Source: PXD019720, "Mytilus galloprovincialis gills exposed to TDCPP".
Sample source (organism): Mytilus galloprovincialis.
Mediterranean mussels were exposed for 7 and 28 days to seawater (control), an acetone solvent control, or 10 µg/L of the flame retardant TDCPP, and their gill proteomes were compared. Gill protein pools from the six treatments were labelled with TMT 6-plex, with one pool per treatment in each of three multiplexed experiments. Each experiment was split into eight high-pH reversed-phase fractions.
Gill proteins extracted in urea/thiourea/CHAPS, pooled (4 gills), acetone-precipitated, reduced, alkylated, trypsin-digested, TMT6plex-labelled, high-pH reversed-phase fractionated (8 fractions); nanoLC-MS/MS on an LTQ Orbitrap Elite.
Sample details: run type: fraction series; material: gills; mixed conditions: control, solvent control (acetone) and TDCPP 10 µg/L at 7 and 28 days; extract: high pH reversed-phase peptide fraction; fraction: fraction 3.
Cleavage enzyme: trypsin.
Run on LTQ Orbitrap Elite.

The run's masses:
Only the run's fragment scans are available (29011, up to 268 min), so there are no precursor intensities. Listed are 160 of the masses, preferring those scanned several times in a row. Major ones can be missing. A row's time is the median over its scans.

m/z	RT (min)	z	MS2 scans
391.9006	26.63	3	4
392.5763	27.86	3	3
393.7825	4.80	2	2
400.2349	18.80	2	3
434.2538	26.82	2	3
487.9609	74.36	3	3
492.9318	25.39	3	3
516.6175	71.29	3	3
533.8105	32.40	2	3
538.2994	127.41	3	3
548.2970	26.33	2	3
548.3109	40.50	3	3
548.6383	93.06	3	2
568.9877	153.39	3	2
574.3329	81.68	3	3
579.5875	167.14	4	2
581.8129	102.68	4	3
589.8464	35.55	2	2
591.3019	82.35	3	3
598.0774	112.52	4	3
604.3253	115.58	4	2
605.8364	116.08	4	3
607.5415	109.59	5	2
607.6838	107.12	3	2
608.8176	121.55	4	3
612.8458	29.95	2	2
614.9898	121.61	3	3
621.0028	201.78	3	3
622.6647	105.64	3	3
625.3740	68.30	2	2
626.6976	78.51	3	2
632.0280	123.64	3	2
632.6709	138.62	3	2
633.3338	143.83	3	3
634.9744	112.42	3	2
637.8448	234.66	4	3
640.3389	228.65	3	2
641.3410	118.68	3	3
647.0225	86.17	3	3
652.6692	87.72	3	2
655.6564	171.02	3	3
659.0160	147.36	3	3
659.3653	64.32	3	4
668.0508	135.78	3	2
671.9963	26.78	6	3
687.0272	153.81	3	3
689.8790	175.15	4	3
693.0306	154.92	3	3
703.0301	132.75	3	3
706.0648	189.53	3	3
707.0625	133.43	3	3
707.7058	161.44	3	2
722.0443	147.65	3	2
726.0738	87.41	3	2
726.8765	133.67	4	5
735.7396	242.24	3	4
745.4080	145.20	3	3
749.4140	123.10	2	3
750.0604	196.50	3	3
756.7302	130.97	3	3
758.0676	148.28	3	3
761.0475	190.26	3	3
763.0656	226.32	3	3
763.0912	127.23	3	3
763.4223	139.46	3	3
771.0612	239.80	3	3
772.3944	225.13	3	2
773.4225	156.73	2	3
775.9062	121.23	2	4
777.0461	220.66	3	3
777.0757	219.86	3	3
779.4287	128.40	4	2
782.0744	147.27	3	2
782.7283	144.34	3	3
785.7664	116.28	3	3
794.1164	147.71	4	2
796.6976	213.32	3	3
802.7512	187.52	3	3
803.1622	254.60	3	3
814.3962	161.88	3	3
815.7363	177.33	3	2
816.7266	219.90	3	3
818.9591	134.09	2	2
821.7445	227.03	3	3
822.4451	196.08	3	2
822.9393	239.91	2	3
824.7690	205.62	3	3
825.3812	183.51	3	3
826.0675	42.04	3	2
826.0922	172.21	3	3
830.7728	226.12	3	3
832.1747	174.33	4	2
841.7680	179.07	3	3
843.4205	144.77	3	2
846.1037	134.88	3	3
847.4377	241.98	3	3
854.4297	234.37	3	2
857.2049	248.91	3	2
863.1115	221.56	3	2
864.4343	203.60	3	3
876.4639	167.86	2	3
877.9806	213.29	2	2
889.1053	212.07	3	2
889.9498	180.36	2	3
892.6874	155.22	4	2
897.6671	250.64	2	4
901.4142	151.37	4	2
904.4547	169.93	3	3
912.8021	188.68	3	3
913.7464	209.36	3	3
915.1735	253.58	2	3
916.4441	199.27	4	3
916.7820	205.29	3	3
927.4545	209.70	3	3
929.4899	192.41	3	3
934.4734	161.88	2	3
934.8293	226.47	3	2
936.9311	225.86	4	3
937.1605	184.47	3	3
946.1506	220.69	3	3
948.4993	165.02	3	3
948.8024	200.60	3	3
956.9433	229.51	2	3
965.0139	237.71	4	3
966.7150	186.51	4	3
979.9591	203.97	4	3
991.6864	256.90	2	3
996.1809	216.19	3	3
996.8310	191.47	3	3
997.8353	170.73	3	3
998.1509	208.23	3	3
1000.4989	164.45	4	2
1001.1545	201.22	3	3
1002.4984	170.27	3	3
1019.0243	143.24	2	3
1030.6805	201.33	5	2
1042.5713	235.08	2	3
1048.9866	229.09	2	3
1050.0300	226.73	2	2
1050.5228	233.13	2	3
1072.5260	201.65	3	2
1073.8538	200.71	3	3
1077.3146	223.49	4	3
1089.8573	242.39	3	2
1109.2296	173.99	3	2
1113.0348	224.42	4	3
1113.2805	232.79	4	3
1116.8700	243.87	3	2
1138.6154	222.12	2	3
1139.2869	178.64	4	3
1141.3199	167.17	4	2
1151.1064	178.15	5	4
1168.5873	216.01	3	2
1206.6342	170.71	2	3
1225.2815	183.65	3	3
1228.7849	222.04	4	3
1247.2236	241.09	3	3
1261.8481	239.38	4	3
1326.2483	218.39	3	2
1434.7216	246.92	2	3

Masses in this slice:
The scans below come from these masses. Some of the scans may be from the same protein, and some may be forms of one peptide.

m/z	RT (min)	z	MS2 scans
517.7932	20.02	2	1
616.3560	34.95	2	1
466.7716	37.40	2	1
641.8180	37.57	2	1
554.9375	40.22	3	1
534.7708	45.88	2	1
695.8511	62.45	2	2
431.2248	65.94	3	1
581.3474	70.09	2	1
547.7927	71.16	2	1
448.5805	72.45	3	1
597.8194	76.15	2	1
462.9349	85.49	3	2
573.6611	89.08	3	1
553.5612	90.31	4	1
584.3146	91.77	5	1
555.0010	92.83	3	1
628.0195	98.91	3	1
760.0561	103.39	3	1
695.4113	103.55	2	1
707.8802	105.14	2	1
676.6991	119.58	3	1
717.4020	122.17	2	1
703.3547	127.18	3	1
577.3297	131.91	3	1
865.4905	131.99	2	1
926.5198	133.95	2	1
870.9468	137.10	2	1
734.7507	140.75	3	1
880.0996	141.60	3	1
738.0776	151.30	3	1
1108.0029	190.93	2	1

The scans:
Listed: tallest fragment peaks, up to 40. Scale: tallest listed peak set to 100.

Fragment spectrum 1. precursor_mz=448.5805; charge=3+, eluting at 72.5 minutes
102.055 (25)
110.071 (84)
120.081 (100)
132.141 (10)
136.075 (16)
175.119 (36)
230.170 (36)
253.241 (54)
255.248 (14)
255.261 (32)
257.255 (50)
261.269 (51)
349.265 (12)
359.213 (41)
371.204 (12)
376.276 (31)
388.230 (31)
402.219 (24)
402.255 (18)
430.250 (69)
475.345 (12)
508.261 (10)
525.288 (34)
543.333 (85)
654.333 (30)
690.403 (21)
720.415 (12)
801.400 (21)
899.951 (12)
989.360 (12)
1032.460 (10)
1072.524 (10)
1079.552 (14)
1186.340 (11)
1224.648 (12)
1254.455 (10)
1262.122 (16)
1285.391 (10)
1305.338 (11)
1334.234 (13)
Match: [+229.1629]-EALFEHNVR (prob. 99%)
Source protein: Cep192-like domain-containing protein (MGAL_10B070277, A0A8B6GGQ2)
Fragment assignments:
  175.119 y1
  388.230 y3
  525.288 y4
  654.333 y5
  801.400 y6
  359.213 b1
  430.250 b2
  543.333 b3
  690.403 b4
  371.204 y3-NH3
  508.261 y4-NH3
  402.255 a2
  102.055 imm(E)
  110.071 imm(H)
  120.081 imm(F)
  230.170 cleaved tag

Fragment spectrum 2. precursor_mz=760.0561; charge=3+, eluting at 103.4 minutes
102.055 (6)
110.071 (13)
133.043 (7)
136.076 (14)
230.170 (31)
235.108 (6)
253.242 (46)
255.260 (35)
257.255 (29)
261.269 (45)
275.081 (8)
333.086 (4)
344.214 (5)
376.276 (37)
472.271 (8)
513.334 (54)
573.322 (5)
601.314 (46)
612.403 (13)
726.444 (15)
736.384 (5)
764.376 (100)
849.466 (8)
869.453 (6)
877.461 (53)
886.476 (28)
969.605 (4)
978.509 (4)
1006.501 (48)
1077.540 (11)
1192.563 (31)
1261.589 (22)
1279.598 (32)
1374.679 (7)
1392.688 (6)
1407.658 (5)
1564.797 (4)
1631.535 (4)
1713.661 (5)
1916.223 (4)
Match: [+229.1629]-NQEYIEADSIC[+57.0215]NVHK[+229.1629] (prob. 99%)
Source protein: SCO-spondin (MGAL_10B040589, A0A8B6DPQ0)
Fragment assignments:
  376.276 y1
  513.334 y2
  612.403 y3
  726.444 y4
  886.476 y5
  344.214 b1
  472.271 b2
  601.314 b3
  764.376 b4
  877.461 b5
  1006.501 b6
  1077.540 b7
  1192.563 b8
  1279.598 b9
  1392.688 b10
  869.453 y5-NH3
  1261.589 b9-H2O
  1374.679 b10-H2O
  573.322 a3
  736.384 a4
  849.466 a5
  978.509 a6
  275.081 int. C[+57.0215]N
  102.055 imm(E)
  110.071 imm(H)
  133.043 imm(C(cam))
  136.076 imm(Y)
  230.170 cleaved tag

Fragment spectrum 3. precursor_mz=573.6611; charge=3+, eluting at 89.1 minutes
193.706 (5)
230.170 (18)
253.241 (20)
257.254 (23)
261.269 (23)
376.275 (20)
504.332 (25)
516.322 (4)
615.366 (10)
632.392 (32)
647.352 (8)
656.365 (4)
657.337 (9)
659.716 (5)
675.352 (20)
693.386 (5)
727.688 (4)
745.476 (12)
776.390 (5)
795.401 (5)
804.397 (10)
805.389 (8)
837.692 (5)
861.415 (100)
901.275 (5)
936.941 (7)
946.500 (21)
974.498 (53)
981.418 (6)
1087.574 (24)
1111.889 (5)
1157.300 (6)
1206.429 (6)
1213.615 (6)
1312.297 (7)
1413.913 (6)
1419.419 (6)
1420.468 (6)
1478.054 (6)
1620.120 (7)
Match: [+229.1629]-TEGGTEGIIQQK[+229.1629] (prob. 99%)
Source protein: SCO-spondin (MGAL_10B040589, A0A8B6DPQ0)
Fragment assignments:
  376.275 y1
  504.332 y2
  632.392 y3
  745.476 y4
  675.352 b5
  804.397 b6
  861.415 b7
  974.498 b8
  1087.574 b9
  615.366 y3-NH3
  657.337 b5-H2O
  647.352 a5
  946.500 a8
  230.170 cleaved tag

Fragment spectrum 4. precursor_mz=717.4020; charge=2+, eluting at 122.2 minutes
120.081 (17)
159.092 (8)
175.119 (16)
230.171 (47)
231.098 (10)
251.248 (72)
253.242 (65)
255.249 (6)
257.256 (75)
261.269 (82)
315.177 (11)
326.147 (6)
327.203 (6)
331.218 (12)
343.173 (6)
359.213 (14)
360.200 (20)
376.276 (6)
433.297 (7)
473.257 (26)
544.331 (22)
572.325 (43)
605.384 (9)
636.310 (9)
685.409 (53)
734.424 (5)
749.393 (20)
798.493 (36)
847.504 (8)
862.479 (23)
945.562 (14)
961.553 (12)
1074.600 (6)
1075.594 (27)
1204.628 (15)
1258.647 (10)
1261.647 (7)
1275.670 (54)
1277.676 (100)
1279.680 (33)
Match: [+229.1629]-ENVILFEQGR (prob. 99%)
Source protein: UDP-N-acetylglucosamine diphosphorylase (MGAL_10B049153, A0A8B6DNN5)
Fragment assignments:
  175.119 y1
  360.200 y3
  636.310 y5
  749.393 y6
  862.479 y7
  961.553 y8
  1075.594 y9
  359.213 b1
  473.257 b2
  572.325 b3
  685.409 b4
  798.493 b5
  945.562 b6
  1074.600 b7
  343.173 y3-NH3
  331.218 a1
  544.331 a3
  327.203 int. NVI
  120.081 imm(F)
  230.171 cleaved tag

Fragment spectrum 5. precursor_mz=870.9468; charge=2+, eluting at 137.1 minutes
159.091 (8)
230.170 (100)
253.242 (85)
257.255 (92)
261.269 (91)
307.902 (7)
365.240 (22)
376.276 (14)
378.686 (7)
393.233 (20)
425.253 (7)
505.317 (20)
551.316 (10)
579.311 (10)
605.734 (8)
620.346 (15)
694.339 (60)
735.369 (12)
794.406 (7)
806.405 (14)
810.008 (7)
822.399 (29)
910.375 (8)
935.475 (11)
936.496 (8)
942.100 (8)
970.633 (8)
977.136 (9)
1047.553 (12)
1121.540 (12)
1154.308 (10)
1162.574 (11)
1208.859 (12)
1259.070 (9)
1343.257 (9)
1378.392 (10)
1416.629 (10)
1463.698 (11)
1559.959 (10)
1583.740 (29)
Match: [+229.1629]-YWDQLADDEK[+229.1629] (prob. 99%)
Source protein: UDP-N-acetylglucosamine diphosphorylase (MGAL_10B049153, A0A8B6DNN5)
Fragment assignments:
  376.276 y1
  505.317 y2
  620.346 y3
  735.369 y4
  806.405 y5
  1047.553 y7
  1162.574 y8
  393.233 b1
  579.311 b2
  694.339 b3
  822.399 b4
  935.475 b5
  1121.540 b7
  365.240 a1
  551.316 a2
  794.406 a4
  159.091 imm(W)
  230.170 cleaved tag

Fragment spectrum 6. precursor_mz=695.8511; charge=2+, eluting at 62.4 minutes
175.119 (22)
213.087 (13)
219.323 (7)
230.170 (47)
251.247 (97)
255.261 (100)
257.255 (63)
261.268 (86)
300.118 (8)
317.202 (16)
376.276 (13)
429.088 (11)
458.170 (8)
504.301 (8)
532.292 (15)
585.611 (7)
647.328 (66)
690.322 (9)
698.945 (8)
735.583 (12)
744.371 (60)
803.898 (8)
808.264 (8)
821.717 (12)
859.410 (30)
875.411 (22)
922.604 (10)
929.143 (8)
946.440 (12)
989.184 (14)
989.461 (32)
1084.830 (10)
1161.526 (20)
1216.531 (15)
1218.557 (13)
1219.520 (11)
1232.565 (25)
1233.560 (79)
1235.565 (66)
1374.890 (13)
Match: [+229.1629]-SQSPDMNLNR (prob. 99%)
Source protein: Uncharacterized protein (MGAL_10B047309, A0A8B6F7G1)
Fragment assignments:
  175.119 y1
  647.328 y5
  859.410 y7
  946.440 y8
  317.202 b1
  532.292 b3
  744.371 b5
  875.411 b6
  989.461 b7
  504.301 a3
  300.118 int. SPD
  458.170 int. PDMN
  230.170 cleaved tag

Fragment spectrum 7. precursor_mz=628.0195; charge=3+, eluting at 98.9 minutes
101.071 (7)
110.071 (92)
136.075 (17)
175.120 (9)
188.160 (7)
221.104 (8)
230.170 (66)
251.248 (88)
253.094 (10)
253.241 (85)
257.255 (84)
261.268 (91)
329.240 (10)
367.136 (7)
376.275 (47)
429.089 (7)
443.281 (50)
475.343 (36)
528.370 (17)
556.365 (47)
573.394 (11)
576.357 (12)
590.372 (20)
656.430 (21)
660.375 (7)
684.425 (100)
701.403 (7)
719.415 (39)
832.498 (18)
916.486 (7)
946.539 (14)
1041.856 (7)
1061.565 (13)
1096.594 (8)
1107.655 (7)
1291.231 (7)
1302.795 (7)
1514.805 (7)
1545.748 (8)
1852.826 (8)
Match: [+229.1629]-VNLQHDNLEDVK[+229.1629] (prob. 99%)
Source protein: Centrosomal protein of 72 kDa (MGAL_10B086932, A0A8B6BZW5)
Fragment assignments:
  376.275 y1
  475.343 y2
  590.372 y3
  719.415 y4
  832.498 y5
  946.539 y6
  1061.565 y7
  329.240 b1
  443.281 b2
  556.365 b3
  684.425 b4
  701.403 y4-H2O
  528.370 a3
  656.430 a4
  253.094 int. HD
  367.136 int. HDN
  101.071 imm(Q)
  110.071 imm(H)
  230.170 cleaved tag

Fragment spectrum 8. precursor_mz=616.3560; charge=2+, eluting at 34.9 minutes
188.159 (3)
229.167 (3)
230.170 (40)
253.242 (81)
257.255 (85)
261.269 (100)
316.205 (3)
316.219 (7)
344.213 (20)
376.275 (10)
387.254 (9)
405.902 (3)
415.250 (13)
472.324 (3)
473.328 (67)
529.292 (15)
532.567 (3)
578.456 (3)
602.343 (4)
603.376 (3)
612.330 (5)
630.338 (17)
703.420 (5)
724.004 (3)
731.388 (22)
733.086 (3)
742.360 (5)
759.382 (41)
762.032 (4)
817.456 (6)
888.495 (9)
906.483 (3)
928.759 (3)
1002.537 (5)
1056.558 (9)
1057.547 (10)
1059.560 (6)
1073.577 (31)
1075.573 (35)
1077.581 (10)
Match: [+229.1629]-NANTEPK[+229.1629] (prob. 99%)
Source protein: UDP-N-acetylglucosamine diphosphorylase (MGAL_10B049153, A0A8B6DNN5)
Fragment assignments:
  376.275 y1
  473.328 y2
  703.420 y4
  817.456 y5
  888.495 y6
  344.213 b1
  415.250 b2
  529.292 b3
  630.338 b4
  759.382 b5
  612.330 b4-H2O
  742.360 b5-NH3
  316.219 a1
  387.254 a2
  602.343 a4
  731.388 a5
  230.170 cleaved tag

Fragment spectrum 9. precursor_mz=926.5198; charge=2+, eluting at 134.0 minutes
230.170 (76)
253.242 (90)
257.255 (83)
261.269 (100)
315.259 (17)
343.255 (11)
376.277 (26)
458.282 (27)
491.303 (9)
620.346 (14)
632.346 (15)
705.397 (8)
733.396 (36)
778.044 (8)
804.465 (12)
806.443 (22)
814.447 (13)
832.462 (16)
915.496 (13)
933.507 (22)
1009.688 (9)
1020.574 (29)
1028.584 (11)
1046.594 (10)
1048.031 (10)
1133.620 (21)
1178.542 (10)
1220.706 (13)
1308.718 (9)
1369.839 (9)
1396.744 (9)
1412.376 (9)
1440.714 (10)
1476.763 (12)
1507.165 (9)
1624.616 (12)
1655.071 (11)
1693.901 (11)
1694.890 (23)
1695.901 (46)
Match: [+229.1629]-IDSSTVTLSVEDK[+229.1629] (prob. 99%)
Source protein: SCO-spondin (MGAL_10B040589, A0A8B6DPQ0)
Fragment assignments:
  376.277 y1
  491.303 y2
  620.346 y3
  806.443 y5
  1020.574 y7
  1220.706 y9
  343.255 b1
  458.282 b2
  632.346 b4
  733.396 b5
  832.462 b6
  933.507 b7
  1046.594 b8
  1133.620 b9
  1476.763 b12
  814.447 b6-H2O
  915.496 b7-H2O
  1028.584 b8-H2O
  315.259 a1
  705.397 a5
  804.465 a6
  230.170 cleaved tag

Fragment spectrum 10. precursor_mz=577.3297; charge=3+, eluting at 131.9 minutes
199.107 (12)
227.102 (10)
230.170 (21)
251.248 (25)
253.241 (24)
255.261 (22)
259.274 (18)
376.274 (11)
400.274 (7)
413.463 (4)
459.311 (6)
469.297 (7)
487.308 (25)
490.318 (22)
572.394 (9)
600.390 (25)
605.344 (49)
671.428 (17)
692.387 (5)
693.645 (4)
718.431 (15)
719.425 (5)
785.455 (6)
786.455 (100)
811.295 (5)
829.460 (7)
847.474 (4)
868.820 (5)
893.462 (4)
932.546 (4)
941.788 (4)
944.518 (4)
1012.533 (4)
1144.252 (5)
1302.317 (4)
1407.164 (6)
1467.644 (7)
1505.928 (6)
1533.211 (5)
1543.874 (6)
Match: [+229.1629]-GLSLADPEIDNK[+229.1629] (prob. 99%)
Source protein: Uncharacterized protein (MGAL_10B006721, A0A8B6EV86)
Fragment assignments:
  376.274 y1
  490.318 y2
  605.344 y3
  718.431 y4
  847.474 y5
  944.518 y6
  400.274 b2
  487.308 b3
  600.390 b4
  671.428 b5
  786.455 b6
  829.460 y5-H2O
  469.297 b3-H2O
  459.311 a3
  572.394 a4
  199.107 int. PE-CO
  227.102 int. PE
  230.170 cleaved tag

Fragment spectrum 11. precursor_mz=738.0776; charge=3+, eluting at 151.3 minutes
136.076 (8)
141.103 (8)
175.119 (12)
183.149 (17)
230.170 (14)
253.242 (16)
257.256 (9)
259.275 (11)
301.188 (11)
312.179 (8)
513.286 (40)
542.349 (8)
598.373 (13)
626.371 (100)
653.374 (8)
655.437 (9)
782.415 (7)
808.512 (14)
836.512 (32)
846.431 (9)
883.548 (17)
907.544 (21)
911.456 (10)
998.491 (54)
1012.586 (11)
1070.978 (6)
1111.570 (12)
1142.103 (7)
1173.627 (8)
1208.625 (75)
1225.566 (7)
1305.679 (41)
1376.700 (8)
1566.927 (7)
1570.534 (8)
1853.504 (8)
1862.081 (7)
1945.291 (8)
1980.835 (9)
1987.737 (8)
Match: [+229.1629]-GPELPIAPPISEEELVHR (prob. 99%)
Source protein: Nesprin-1 (MGAL_10B084131, A0A8B6BKF2)
Fragment assignments:
  175.119 y1
  312.179 y2
  653.374 y5
  782.415 y6
  911.456 y7
  998.491 y8
  1111.570 y9
  1208.625 y10
  1305.679 y11
  1376.700 y12
  513.286 b3
  626.371 b4
  836.512 b6
  907.544 b7
  598.373 a4
  808.512 a6
  230.170 cleaved tag

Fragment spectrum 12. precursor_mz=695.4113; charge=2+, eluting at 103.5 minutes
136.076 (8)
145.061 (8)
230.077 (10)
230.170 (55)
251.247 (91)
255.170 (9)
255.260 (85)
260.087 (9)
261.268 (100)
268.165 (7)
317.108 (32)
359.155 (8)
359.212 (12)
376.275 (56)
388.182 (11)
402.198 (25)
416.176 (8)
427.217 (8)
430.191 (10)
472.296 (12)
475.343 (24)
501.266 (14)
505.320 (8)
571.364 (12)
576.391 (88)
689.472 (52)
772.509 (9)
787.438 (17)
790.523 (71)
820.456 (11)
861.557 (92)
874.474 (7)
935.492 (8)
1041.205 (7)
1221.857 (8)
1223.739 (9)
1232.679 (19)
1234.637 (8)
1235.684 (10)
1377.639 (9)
Match: VSGDGIATITVK[+229.1629] (prob. 99%)
Source protein: SCO-spondin (MGAL_10B040589, A0A8B6DPQ0)
Fragment assignments:
  376.275 y1
  475.343 y2
  576.391 y3
  689.472 y4
  790.523 y5
  861.557 y6
  359.155 b4
  416.176 b5
  772.509 y5-H2O
  388.182 a5
  230.077 int. GDG
  260.087 int. SGD
  317.108 int. SGDG
  230.170 cleaved tag

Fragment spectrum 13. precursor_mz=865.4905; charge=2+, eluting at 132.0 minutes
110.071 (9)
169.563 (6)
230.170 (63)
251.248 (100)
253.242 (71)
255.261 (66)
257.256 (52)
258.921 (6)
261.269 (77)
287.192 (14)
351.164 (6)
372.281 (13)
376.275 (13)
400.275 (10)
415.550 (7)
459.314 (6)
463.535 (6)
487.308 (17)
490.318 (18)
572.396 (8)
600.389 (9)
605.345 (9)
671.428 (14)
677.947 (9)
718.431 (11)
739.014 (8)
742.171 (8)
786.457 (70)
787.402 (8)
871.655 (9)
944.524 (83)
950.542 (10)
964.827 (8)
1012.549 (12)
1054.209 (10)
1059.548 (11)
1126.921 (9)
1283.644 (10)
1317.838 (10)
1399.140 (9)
The same neutral mass as scan 10, at another charge and at about the same time. Shared peaks include that scan's b4, b5, b6, y1, y2, y3, y4 and y6.
Match: [+229.1629]-GLSLADPEIDNK[+229.1629] (prob. 99%)
Source protein: Uncharacterized protein (MGAL_10B006721, A0A8B6EV86)
Fragment assignments:
  376.275 y1
  490.318 y2
  605.345 y3
  718.431 y4
  944.524 y6
  1059.548 y7
  287.192 b1
  400.275 b2
  487.308 b3
  600.389 b4
  671.428 b5
  786.457 b6
  1012.549 b8
  372.281 a2
  459.314 a3
  572.396 a4
  230.170 cleaved tag

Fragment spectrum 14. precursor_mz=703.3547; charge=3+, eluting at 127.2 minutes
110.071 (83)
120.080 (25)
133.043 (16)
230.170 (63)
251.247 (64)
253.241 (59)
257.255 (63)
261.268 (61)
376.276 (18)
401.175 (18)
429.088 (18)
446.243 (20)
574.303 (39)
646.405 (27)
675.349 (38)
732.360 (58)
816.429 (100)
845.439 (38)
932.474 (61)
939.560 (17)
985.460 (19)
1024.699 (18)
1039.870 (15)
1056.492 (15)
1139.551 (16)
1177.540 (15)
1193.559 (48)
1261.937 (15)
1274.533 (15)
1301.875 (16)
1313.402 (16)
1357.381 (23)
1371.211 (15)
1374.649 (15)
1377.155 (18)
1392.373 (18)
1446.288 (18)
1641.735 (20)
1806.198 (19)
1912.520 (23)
Match: [+229.1629]-ESQELVTC[+57.0215]SLSNLNER (prob. 90%)
Source protein: Nesprin-1 (MGAL_10B084131, A0A8B6BKF2)
Fragment assignments:
  732.360 y6
  845.439 y7
  932.474 y8
  1193.559 y10
  446.243 b2
  574.303 b3
  816.429 b5
  401.175 y3-NH3
  133.043 imm(C(cam))
  230.170 cleaved tag

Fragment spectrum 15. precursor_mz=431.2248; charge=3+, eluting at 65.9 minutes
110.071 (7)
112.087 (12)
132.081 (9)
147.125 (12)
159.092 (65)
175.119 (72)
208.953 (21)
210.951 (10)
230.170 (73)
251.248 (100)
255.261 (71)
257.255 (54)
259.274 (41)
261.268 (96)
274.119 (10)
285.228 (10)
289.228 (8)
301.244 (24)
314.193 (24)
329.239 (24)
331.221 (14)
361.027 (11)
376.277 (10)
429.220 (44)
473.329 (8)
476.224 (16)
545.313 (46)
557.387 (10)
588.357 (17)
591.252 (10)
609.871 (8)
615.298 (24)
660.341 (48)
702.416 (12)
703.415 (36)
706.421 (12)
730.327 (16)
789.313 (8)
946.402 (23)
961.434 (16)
Match: [+229.1629]-VTDDWDRR (prob. 99%)
Source protein: Dynein axonemal heavy chain 7 (MGAL_10B016039, A0A8B6FCI2)
Fragment assignments:
  175.119 y1
  331.221 y2
  329.239 b1
  545.313 b3
  660.341 b4
  314.193 y2-NH3
  429.220 y3-NH3
  615.298 y4-NH3
  730.327 y5-NH3
  946.402 y7-NH3
  301.244 a1
  112.087 imm(R-NH3)
  159.092 imm(W)
  230.170 cleaved tag

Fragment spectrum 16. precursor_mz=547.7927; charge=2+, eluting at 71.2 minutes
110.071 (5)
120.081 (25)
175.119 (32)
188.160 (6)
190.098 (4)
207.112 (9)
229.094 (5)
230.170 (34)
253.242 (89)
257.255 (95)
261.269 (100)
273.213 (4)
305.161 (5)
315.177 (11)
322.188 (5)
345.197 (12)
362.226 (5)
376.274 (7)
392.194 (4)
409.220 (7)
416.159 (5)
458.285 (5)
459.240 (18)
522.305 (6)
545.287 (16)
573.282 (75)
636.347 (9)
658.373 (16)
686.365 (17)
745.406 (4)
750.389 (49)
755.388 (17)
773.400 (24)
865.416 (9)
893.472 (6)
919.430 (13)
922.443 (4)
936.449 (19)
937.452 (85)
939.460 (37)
Match: [+229.1629]-DNNISFR (prob. 99%)
Source protein: glutamine--fructose-6-phosphate transaminase (isomerizing) (MGAL_10B057027, A0A8B6ETS8)
Fragment assignments:
  175.119 y1
  322.188 y2
  409.220 y3
  522.305 y4
  636.347 y5
  750.389 y6
  345.197 b1
  459.240 b2
  573.282 b3
  686.365 b4
  773.400 b5
  305.161 y2-NH3
  392.194 y3-NH3
  755.388 b5-H2O
  545.287 a3
  658.373 a4
  745.406 a5
  120.081 imm(F)
  230.170 cleaved tag

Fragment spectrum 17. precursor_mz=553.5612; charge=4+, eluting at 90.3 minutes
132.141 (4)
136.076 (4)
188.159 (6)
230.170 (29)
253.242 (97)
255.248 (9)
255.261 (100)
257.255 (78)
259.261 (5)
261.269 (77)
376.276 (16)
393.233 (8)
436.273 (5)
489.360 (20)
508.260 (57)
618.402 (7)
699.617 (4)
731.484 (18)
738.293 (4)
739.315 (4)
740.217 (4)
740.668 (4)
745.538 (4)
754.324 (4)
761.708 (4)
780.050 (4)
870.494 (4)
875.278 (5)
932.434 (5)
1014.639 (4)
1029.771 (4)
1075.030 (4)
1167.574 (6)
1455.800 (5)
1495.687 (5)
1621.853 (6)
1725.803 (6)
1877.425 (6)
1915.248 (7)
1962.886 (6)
Match: [+229.1629]-YDNRDDK[+229.1629]DLEIK[+229.1629] (prob. 99%)
Source protein: SCO-spondin (MGAL_10B040589, A0A8B6DPQ0)
Fragment assignments:
  376.276 y1
  489.360 y2
  618.402 y3
  731.484 y4
  393.233 b1
  508.260 b2
  136.076 imm(Y)
  230.170 cleaved tag

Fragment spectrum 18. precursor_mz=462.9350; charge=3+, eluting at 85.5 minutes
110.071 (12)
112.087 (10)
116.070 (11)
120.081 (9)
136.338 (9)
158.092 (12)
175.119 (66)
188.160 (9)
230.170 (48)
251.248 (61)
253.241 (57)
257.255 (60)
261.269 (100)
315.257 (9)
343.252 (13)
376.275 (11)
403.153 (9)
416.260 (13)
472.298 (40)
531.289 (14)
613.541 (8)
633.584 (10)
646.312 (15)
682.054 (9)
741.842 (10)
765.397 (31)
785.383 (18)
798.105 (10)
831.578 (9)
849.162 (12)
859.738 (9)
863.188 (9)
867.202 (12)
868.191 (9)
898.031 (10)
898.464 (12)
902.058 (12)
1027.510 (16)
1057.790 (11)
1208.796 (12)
Match: [+229.1629]-IEIRDDQLR (prob. 95%)
Source protein: A-kinase anchor protein 9 (MGAL_10B047318, A0A8B6F8E0)
Fragment assignments:
  175.119 y1
  416.260 y3
  531.289 y4
  646.312 y5
  343.252 b1
  472.298 b2
  158.092 y1-NH3
  785.383 y6-NH3
  898.464 y7-NH3
  1027.510 y8-NH3
  315.257 a1
  112.087 imm(R-NH3)
  230.170 cleaved tag

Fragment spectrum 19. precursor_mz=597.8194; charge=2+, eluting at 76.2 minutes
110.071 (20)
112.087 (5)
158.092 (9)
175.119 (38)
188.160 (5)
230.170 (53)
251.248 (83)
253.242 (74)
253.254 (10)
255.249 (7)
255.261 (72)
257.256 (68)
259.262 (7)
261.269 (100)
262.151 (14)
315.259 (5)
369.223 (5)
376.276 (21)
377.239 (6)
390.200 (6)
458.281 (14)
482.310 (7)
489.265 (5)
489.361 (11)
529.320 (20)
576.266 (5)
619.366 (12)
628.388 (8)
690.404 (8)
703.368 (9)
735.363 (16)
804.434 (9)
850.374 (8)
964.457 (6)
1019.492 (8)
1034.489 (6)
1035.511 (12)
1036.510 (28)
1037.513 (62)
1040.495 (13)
Match: [+229.1629]-FIEANESR (prob. 90%)
Source protein: Inner nuclear membrane protein Man1 (MGAL_10B046346, A0A8B6DTL7)
Fragment assignments:
  175.119 y1
  262.151 y2
  377.239 b1
  619.366 b3
  690.404 b4
  158.092 y1-NH3
  112.087 imm(R-NH3)
  230.170 cleaved tag

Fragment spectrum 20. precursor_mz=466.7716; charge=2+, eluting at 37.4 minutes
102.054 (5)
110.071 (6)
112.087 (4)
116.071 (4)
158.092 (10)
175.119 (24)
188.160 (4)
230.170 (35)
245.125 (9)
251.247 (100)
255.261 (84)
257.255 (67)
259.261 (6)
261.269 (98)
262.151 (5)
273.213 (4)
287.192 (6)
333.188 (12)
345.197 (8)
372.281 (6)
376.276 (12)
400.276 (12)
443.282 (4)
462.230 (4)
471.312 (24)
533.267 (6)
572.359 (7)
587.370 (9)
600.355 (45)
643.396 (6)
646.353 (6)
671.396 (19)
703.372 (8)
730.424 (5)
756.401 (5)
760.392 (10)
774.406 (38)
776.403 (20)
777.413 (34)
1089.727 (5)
Match: [+229.1629]-GLAEASR (prob. 99%)
Source protein: Dynein axonemal heavy chain 7 (MGAL_10B016039, A0A8B6FCI2)
Fragment assignments:
  175.119 y1
  262.151 y2
  333.188 y3
  462.230 y4
  533.267 y5
  646.353 y6
  287.192 b1
  400.276 b2
  471.312 b3
  600.355 b4
  671.396 b5
  158.092 y1-NH3
  245.125 y2-NH3
  372.281 a2
  572.359 a4
  643.396 a5
  102.054 imm(E)
  112.087 imm(R-NH3)
  230.170 cleaved tag

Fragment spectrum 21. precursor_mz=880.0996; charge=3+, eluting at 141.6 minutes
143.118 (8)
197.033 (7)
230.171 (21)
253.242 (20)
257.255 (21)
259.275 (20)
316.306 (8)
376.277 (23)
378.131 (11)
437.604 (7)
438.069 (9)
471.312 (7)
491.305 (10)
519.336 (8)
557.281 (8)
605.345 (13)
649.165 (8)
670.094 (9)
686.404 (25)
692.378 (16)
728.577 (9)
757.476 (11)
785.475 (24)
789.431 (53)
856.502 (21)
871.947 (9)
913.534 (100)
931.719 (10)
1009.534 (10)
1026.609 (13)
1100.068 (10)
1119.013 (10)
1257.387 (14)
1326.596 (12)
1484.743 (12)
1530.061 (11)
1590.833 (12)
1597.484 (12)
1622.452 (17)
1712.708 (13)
Match: [+229.1629]-IQAGSVAGIC[+57.0215]GDFDDNPSNDK[+229.1629] (prob. 99%)
Source protein: SCO-spondin (MGAL_10B040589, A0A8B6DPQ0)
Fragment assignments:
  376.277 y1
  491.305 y2
  605.345 y3
  692.378 y4
  789.431 y5
  471.312 b2
  686.404 b5
  785.475 b6
  856.502 b7
  913.534 b8
  1026.609 b9
  757.476 a6
  378.131 int. DFD
  230.171 cleaved tag

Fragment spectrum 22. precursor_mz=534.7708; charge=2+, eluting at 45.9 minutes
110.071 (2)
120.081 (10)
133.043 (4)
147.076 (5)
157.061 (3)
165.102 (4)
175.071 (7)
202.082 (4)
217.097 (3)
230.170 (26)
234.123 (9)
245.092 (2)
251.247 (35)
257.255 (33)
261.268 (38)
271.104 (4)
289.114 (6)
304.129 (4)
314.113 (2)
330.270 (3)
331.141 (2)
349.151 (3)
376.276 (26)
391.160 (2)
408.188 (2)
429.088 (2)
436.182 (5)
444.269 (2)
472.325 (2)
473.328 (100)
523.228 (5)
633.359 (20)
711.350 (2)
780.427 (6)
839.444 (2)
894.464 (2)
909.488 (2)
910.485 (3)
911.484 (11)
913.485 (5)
Match: SSNFC[+57.0215]PK[+229.1629] (prob. 99%)
Source protein: SCO-spondin (MGAL_10B040589, A0A8B6DPQ0)
Fragment assignments:
  376.276 y1
  473.328 y2
  633.359 y3
  780.427 y4
  894.464 y5
  175.071 b2
  289.114 b3
  436.182 b4
  157.061 b2-H2O
  271.104 b3-H2O
  147.076 a2
  408.188 a4
  202.082 int. SN
  331.141 int. SNF-H2O
  349.151 int. SNF
  120.081 imm(F)
  133.043 imm(C(cam))
  230.170 cleaved tag

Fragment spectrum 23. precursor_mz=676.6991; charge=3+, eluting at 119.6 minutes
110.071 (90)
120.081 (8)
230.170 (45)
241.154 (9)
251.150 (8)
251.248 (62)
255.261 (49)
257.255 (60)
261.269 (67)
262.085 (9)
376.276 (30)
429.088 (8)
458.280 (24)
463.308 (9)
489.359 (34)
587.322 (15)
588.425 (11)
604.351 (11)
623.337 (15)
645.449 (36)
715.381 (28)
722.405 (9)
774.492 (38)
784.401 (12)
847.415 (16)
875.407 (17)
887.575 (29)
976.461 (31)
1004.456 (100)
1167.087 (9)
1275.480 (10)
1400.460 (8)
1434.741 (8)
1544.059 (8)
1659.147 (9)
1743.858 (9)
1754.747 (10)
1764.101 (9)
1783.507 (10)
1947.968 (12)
Match: [+229.1629]-LDEQC[+57.0215]EHLEGVLK[+229.1629] (prob. 99%)
Source protein: Nesprin-1 (MGAL_10B084131, A0A8B6BKF2)
Fragment assignments:
  376.276 y1
  489.359 y2
  588.425 y3
  645.449 y4
  774.492 y5
  887.575 y6
  458.280 b2
  587.322 b3
  715.381 b4
  875.407 b5
  1004.456 b6
  847.415 a5
  976.461 a6
  251.150 int. HL
  110.071 imm(H)
  230.170 cleaved tag

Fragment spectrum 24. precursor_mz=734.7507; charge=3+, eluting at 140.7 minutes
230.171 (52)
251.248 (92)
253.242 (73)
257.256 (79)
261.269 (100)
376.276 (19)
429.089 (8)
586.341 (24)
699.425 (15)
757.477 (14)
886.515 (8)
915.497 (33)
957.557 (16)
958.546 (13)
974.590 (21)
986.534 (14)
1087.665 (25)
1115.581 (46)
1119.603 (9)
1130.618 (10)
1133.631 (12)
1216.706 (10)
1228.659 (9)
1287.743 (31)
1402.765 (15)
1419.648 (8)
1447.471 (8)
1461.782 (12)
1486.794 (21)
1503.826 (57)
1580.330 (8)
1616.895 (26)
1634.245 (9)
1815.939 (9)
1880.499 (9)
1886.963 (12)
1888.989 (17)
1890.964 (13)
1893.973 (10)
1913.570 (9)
Match: [+42.0106]-ADK[+229.1629]LTDAEIAEELRK[+229.1629] (prob. 99%)
Source protein: Inner nuclear membrane protein Man1 (MGAL_10B046346, A0A8B6DTL7)
Fragment assignments:
  376.276 y1
  974.590 y6
  1087.665 y7
  1216.706 y8
  1287.743 y9
  1402.765 y10
  1503.826 y11
  1616.895 y12
  586.341 b3
  699.425 b4
  915.497 b6
  986.534 b7
  1115.581 b8
  1228.659 b9
  757.477 y4-NH3
  886.515 y5-NH3
  957.557 y6-NH3
  1486.794 y11-NH3
  958.546 a7
  230.171 cleaved tag

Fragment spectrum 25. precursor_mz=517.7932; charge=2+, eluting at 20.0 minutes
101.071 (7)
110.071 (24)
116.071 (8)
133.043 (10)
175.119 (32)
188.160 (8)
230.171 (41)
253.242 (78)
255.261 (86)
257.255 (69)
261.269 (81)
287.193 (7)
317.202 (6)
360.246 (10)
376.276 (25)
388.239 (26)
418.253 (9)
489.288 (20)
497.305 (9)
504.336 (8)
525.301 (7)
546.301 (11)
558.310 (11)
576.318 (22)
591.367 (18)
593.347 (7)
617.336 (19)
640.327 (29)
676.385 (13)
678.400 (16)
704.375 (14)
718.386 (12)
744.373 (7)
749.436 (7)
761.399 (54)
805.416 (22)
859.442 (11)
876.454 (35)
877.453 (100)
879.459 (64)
Match: [+229.1629]-STASQGVR (prob. 99%)
Source protein: NADH dehydrogenase [ubiquinone] 1 alpha subcomplex subunit 2 (MGAL_10B011234, A0A8B6D4K7)
Fragment assignments:
  175.119 y1
  546.301 y5
  617.336 y6
  718.386 y7
  317.202 b1
  418.253 b2
  489.288 b3
  576.318 b4
  704.375 b5
  761.399 b6
  558.310 b4-H2O
  744.373 b6-NH3
  676.385 a5
  101.071 imm(Q)
  230.171 cleaved tag

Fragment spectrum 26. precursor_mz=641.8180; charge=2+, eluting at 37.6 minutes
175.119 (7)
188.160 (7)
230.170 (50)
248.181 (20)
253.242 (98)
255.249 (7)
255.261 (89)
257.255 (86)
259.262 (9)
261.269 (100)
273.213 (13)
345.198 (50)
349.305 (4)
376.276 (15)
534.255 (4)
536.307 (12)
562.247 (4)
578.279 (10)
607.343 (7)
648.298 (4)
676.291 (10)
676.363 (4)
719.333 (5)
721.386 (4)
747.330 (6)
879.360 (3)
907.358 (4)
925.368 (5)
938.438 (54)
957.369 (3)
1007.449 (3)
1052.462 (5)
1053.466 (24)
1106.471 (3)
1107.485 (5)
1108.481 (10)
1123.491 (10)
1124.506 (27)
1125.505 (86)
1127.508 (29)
Match: [+229.1629]-N[+0.9840]GC[+57.0215]NAC[+57.0215]K[+229.1629] (prob. 99%)
Source protein: SCO-spondin (MGAL_10B040589, A0A8B6DPQ0)
Fragment assignments:
  376.276 y1
  536.307 y2
  607.343 y3
  721.386 y4
  938.438 y6
  345.198 b1
  562.247 b3
  676.291 b4
  747.330 b5
  907.358 b6
  534.255 a3
  648.298 a4
  719.333 a5
  879.360 a6
  230.170 cleaved tag

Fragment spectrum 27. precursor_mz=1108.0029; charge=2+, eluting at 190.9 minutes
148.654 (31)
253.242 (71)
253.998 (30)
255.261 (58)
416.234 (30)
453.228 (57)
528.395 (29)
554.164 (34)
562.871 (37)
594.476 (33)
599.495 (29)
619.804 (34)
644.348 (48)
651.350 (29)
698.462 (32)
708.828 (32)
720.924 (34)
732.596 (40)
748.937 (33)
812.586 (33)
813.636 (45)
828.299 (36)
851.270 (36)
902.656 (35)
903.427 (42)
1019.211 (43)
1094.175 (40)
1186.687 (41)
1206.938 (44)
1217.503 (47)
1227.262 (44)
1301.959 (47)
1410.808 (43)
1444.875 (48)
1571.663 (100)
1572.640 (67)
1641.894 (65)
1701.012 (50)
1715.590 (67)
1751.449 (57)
Match: [+229.1629]-DAIDMQSEDQWVDFMR (prob. 90%)
Source protein: Uncharacterized protein (MGAL_10B070356, A0A8B6F9E0)
Fragment assignments:
  453.228 y3
  1571.663 y12
  416.234 b2
  644.348 b4

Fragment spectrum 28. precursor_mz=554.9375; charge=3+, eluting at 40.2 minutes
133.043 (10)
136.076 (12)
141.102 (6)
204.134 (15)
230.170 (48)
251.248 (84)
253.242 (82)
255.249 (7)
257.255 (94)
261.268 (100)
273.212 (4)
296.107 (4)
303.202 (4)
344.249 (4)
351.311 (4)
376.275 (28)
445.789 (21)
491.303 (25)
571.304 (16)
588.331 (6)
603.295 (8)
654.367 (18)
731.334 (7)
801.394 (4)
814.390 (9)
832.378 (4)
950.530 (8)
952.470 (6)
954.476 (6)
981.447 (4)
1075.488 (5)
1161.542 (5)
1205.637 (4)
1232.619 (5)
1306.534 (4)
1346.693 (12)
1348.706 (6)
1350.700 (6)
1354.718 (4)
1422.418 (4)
Match: [+229.1629]-RSDC[+57.0215]TC[+57.0215]YDK[+229.1629] (prob. 99%)
Source protein: SCO-spondin (MGAL_10B040589, A0A8B6DPQ0)
Fragment assignments:
  376.275 y1
  491.303 y2
  654.367 y3
  814.390 y4
  588.331 b3
  571.304 b3-NH3
  731.334 b4-NH3
  832.378 b5-NH3
  133.043 imm(C(cam))
  136.076 imm(Y)
  230.170 cleaved tag

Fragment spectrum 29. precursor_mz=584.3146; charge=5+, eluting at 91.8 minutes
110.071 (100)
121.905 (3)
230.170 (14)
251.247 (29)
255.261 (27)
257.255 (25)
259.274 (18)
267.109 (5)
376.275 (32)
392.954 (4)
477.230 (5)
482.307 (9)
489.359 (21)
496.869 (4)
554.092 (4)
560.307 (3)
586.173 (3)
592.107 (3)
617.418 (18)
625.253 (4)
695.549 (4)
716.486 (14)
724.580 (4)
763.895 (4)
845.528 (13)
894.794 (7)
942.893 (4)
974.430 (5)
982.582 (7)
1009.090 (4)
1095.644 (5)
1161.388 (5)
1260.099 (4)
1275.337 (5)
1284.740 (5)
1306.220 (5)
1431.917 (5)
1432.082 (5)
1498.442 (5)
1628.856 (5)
Match: [+229.1629]-EMK[+229.1629]DHLDEEVNHHEVQIK[+229.1629] (prob. 90%)
Source protein: ATP synthase F1 subunit epsilon (MGAL_10B018204, A0A8B6EGJ2)
Fragment assignments:
  376.275 y1
  489.359 y2
  617.418 y3
  716.486 y4
  845.528 y5
  982.582 y6
  267.109 int. HE
  110.071 imm(H)
  230.170 cleaved tag

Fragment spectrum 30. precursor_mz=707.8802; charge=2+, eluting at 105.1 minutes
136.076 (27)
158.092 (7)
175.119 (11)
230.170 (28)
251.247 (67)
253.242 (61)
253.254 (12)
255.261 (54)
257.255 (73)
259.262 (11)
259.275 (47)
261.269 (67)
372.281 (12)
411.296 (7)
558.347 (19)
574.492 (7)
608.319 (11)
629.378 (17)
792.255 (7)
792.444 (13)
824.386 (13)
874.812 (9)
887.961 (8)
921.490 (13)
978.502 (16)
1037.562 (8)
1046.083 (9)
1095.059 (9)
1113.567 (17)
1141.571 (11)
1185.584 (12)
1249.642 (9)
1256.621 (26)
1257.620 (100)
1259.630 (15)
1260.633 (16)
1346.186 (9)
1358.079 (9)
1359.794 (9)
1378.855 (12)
Match: [+229.1629]-GIGTAYEGYVR (prob. 99%)
Source protein: non-specific serine/threonine protein kinase (MGAL_10B050587, A0A8B6BV93)
Fragment assignments:
  175.119 y1
  558.347 b4
  629.378 b5
  792.444 b6
  921.490 b7
  978.502 b8
  1141.571 b9
  158.092 y1-NH3
  372.281 a2
  136.076 imm(Y)
  230.170 cleaved tag

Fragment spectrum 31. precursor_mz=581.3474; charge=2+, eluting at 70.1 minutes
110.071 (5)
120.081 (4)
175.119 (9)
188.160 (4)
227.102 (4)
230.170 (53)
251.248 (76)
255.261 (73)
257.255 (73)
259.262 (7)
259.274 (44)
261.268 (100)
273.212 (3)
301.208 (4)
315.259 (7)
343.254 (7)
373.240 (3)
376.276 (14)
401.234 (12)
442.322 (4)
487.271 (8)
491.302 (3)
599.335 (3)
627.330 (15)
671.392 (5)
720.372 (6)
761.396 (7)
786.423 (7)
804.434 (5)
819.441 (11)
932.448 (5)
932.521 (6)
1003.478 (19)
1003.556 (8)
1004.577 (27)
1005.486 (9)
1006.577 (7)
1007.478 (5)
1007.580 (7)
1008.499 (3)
Match: [+229.1629]-AADIEGK[+229.1629] (prob. 50%)
Source protein: Nesprin-1 (MGAL_10B084131, A0A8B6BKF2), if the peptide is right
Fragment assignments:
  376.276 y1
  301.208 b1
  487.271 b3
  786.423 b6
  273.212 a1
  230.170 cleaved tag

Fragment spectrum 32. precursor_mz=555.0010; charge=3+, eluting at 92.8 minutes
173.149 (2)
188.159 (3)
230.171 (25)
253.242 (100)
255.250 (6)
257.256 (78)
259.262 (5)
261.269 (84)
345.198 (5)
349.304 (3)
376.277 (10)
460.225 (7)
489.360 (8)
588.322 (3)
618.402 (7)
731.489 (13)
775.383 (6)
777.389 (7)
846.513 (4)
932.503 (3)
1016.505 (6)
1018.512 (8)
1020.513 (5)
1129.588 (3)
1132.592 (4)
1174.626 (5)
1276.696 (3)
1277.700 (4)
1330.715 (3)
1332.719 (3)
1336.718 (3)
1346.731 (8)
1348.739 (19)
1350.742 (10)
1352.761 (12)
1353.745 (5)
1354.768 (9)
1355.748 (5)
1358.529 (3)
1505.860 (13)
Against scan 17, the neutral mass is about 548.23 Da lighter. Recurring here: that scan's y1, y2, y3 and y4.
Match: [+229.1629]-DDK[+229.1629]DLEIK[+229.1629] (prob. 90%)
Source protein: SCO-spondin (MGAL_10B040589, A0A8B6DPQ0)
Fragment assignments:
  376.277 y1
  489.360 y2
  618.402 y3
  731.489 y4
  846.513 y5
  345.198 b1
  460.225 b2
  932.503 b4
  1174.626 b6
  230.171 cleaved tag

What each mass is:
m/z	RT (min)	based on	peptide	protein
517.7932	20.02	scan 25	[+229.1629]-STASQGVR	NADH dehydrogenase [ubiquinone] 1 alpha subcomplex subunit 2 (A0A8B6D4K7)
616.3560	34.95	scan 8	[+229.1629]-NANTEPK[+229.1629]	UDP-N-acetylglucosamine diphosphorylase (A0A8B6DNN5)
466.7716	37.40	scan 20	[+229.1629]-GLAEASR	Dynein axonemal heavy chain 7 (A0A8B6FCI2)
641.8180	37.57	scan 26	[+229.1629]-N[+0.9840]GC[+57.0215]NAC[+57.0215]K[+229.1629]	SCO-spondin (A0A8B6DPQ0)
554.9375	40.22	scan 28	[+229.1629]-RSDC[+57.0215]TC[+57.0215]YDK[+229.1629]	SCO-spondin (A0A8B6DPQ0)
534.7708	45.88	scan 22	SSNFC[+57.0215]PK[+229.1629]	SCO-spondin (A0A8B6DPQ0)
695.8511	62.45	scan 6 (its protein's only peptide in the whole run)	[+229.1629]-SQSPDMNLNR	Uncharacterized protein (A0A8B6F7G1) (rests on one peptide)
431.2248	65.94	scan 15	[+229.1629]-VTDDWDRR	Dynein axonemal heavy chain 7 (A0A8B6FCI2)
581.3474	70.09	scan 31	[+229.1629]-AADIEGK[+229.1629] (only a guess)	Nesprin-1 (A0A8B6BKF2), if the peptide is right
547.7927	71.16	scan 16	[+229.1629]-DNNISFR	glutamine--fructose-6-phosphate transaminase (isomerizing) (A0A8B6ETS8)
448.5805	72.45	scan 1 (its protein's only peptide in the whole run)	[+229.1629]-EALFEHNVR	Cep192-like domain-containing protein (A0A8B6GGQ2) (rests on one peptide)
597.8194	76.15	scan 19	[+229.1629]-FIEANESR	Inner nuclear membrane protein Man1 (A0A8B6DTL7)
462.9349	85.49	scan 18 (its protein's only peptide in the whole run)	[+229.1629]-IEIRDDQLR	A-kinase anchor protein 9 (A0A8B6F8E0) (rests on one peptide)
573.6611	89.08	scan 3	[+229.1629]-TEGGTEGIIQQK[+229.1629]	SCO-spondin (A0A8B6DPQ0)
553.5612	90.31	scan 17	[+229.1629]-YDNRDDK[+229.1629]DLEIK[+229.1629]	SCO-spondin (A0A8B6DPQ0)
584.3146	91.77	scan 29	[+229.1629]-EMK[+229.1629]DHLDEEVNHHEVQIK[+229.1629]	ATP synthase F1 subunit epsilon (A0A8B6EGJ2)
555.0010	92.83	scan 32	[+229.1629]-DDK[+229.1629]DLEIK[+229.1629]	SCO-spondin (A0A8B6DPQ0)
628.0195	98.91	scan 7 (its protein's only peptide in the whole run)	[+229.1629]-VNLQHDNLEDVK[+229.1629]	Centrosomal protein of 72 kDa (A0A8B6BZW5) (rests on one peptide)
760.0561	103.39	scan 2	[+229.1629]-NQEYIEADSIC[+57.0215]NVHK[+229.1629]	SCO-spondin (A0A8B6DPQ0)
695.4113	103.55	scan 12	VSGDGIATITVK[+229.1629]	SCO-spondin (A0A8B6DPQ0)
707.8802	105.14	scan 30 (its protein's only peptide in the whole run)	[+229.1629]-GIGTAYEGYVR	non-specific serine/threonine protein kinase (A0A8B6BV93) (rests on one peptide)
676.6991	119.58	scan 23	[+229.1629]-LDEQC[+57.0215]EHLEGVLK[+229.1629]	Nesprin-1 (A0A8B6BKF2)
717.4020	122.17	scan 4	[+229.1629]-ENVILFEQGR	UDP-N-acetylglucosamine diphosphorylase (A0A8B6DNN5)
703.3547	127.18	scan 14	[+229.1629]-ESQELVTC[+57.0215]SLSNLNER	Nesprin-1 (A0A8B6BKF2)
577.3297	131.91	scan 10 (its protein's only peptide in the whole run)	[+229.1629]-GLSLADPEIDNK[+229.1629]	Uncharacterized protein (A0A8B6EV86) (rests on one peptide)
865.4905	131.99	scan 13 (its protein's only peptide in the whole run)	[+229.1629]-GLSLADPEIDNK[+229.1629]	Uncharacterized protein (A0A8B6EV86) (rests on one peptide)
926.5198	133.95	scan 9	[+229.1629]-IDSSTVTLSVEDK[+229.1629]	SCO-spondin (A0A8B6DPQ0)
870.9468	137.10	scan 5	[+229.1629]-YWDQLADDEK[+229.1629]	UDP-N-acetylglucosamine diphosphorylase (A0A8B6DNN5)
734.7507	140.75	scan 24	[+42.0106]-ADK[+229.1629]LTDAEIAEELRK[+229.1629]	Inner nuclear membrane protein Man1 (A0A8B6DTL7)
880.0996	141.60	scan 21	[+229.1629]-IQAGSVAGIC[+57.0215]GDFDDNPSNDK[+229.1629]	SCO-spondin (A0A8B6DPQ0)
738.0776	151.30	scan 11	[+229.1629]-GPELPIAPPISEEELVHR	Nesprin-1 (A0A8B6BKF2)
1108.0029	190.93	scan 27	[+229.1629]-DAIDMQSEDQWVDFMR	Uncharacterized protein (A0A8B6F9E0)

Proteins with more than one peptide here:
- Scans 2, 3, 9, 12, 17, 21, 22, 26, 28 and 32: 10 peptides of SCO-spondin (MGAL_10B040589, A0A8B6DPQ0). These scans cover residues 211-222, 362-382, 493-499, 573-579, 945-953, 996-1010, 1970-1982, 2171-2182 and 3646-3657 of its 4032 residues.
- Scans 4, 5 and 8: 3 peptides of UDP-N-acetylglucosamine diphosphorylase (MGAL_10B049153, A0A8B6DNN5). These scans cover residues 21-30, 188-197 and 418-424 of its 519 residues.
- Scans 11, 14 and 23: 3 peptides of Nesprin-1 (MGAL_10B084131, A0A8B6BKF2). These scans cover residues 1375-1392, 1538-1553 and 2747-2759 of its 3938 residues. Scan 31 may belong here too.
- Scans 15 and 20: 2 peptides of Dynein axonemal heavy chain 7 (MGAL_10B016039, A0A8B6FCI2). These scans cover residues 506-512 and 3628-3635 of its 4006 residues.
- Scans 19 and 24: 2 peptides of Inner nuclear membrane protein Man1 (MGAL_10B046346, A0A8B6DTL7). These scans cover residues 2-16 and 525-532 of its 706 residues.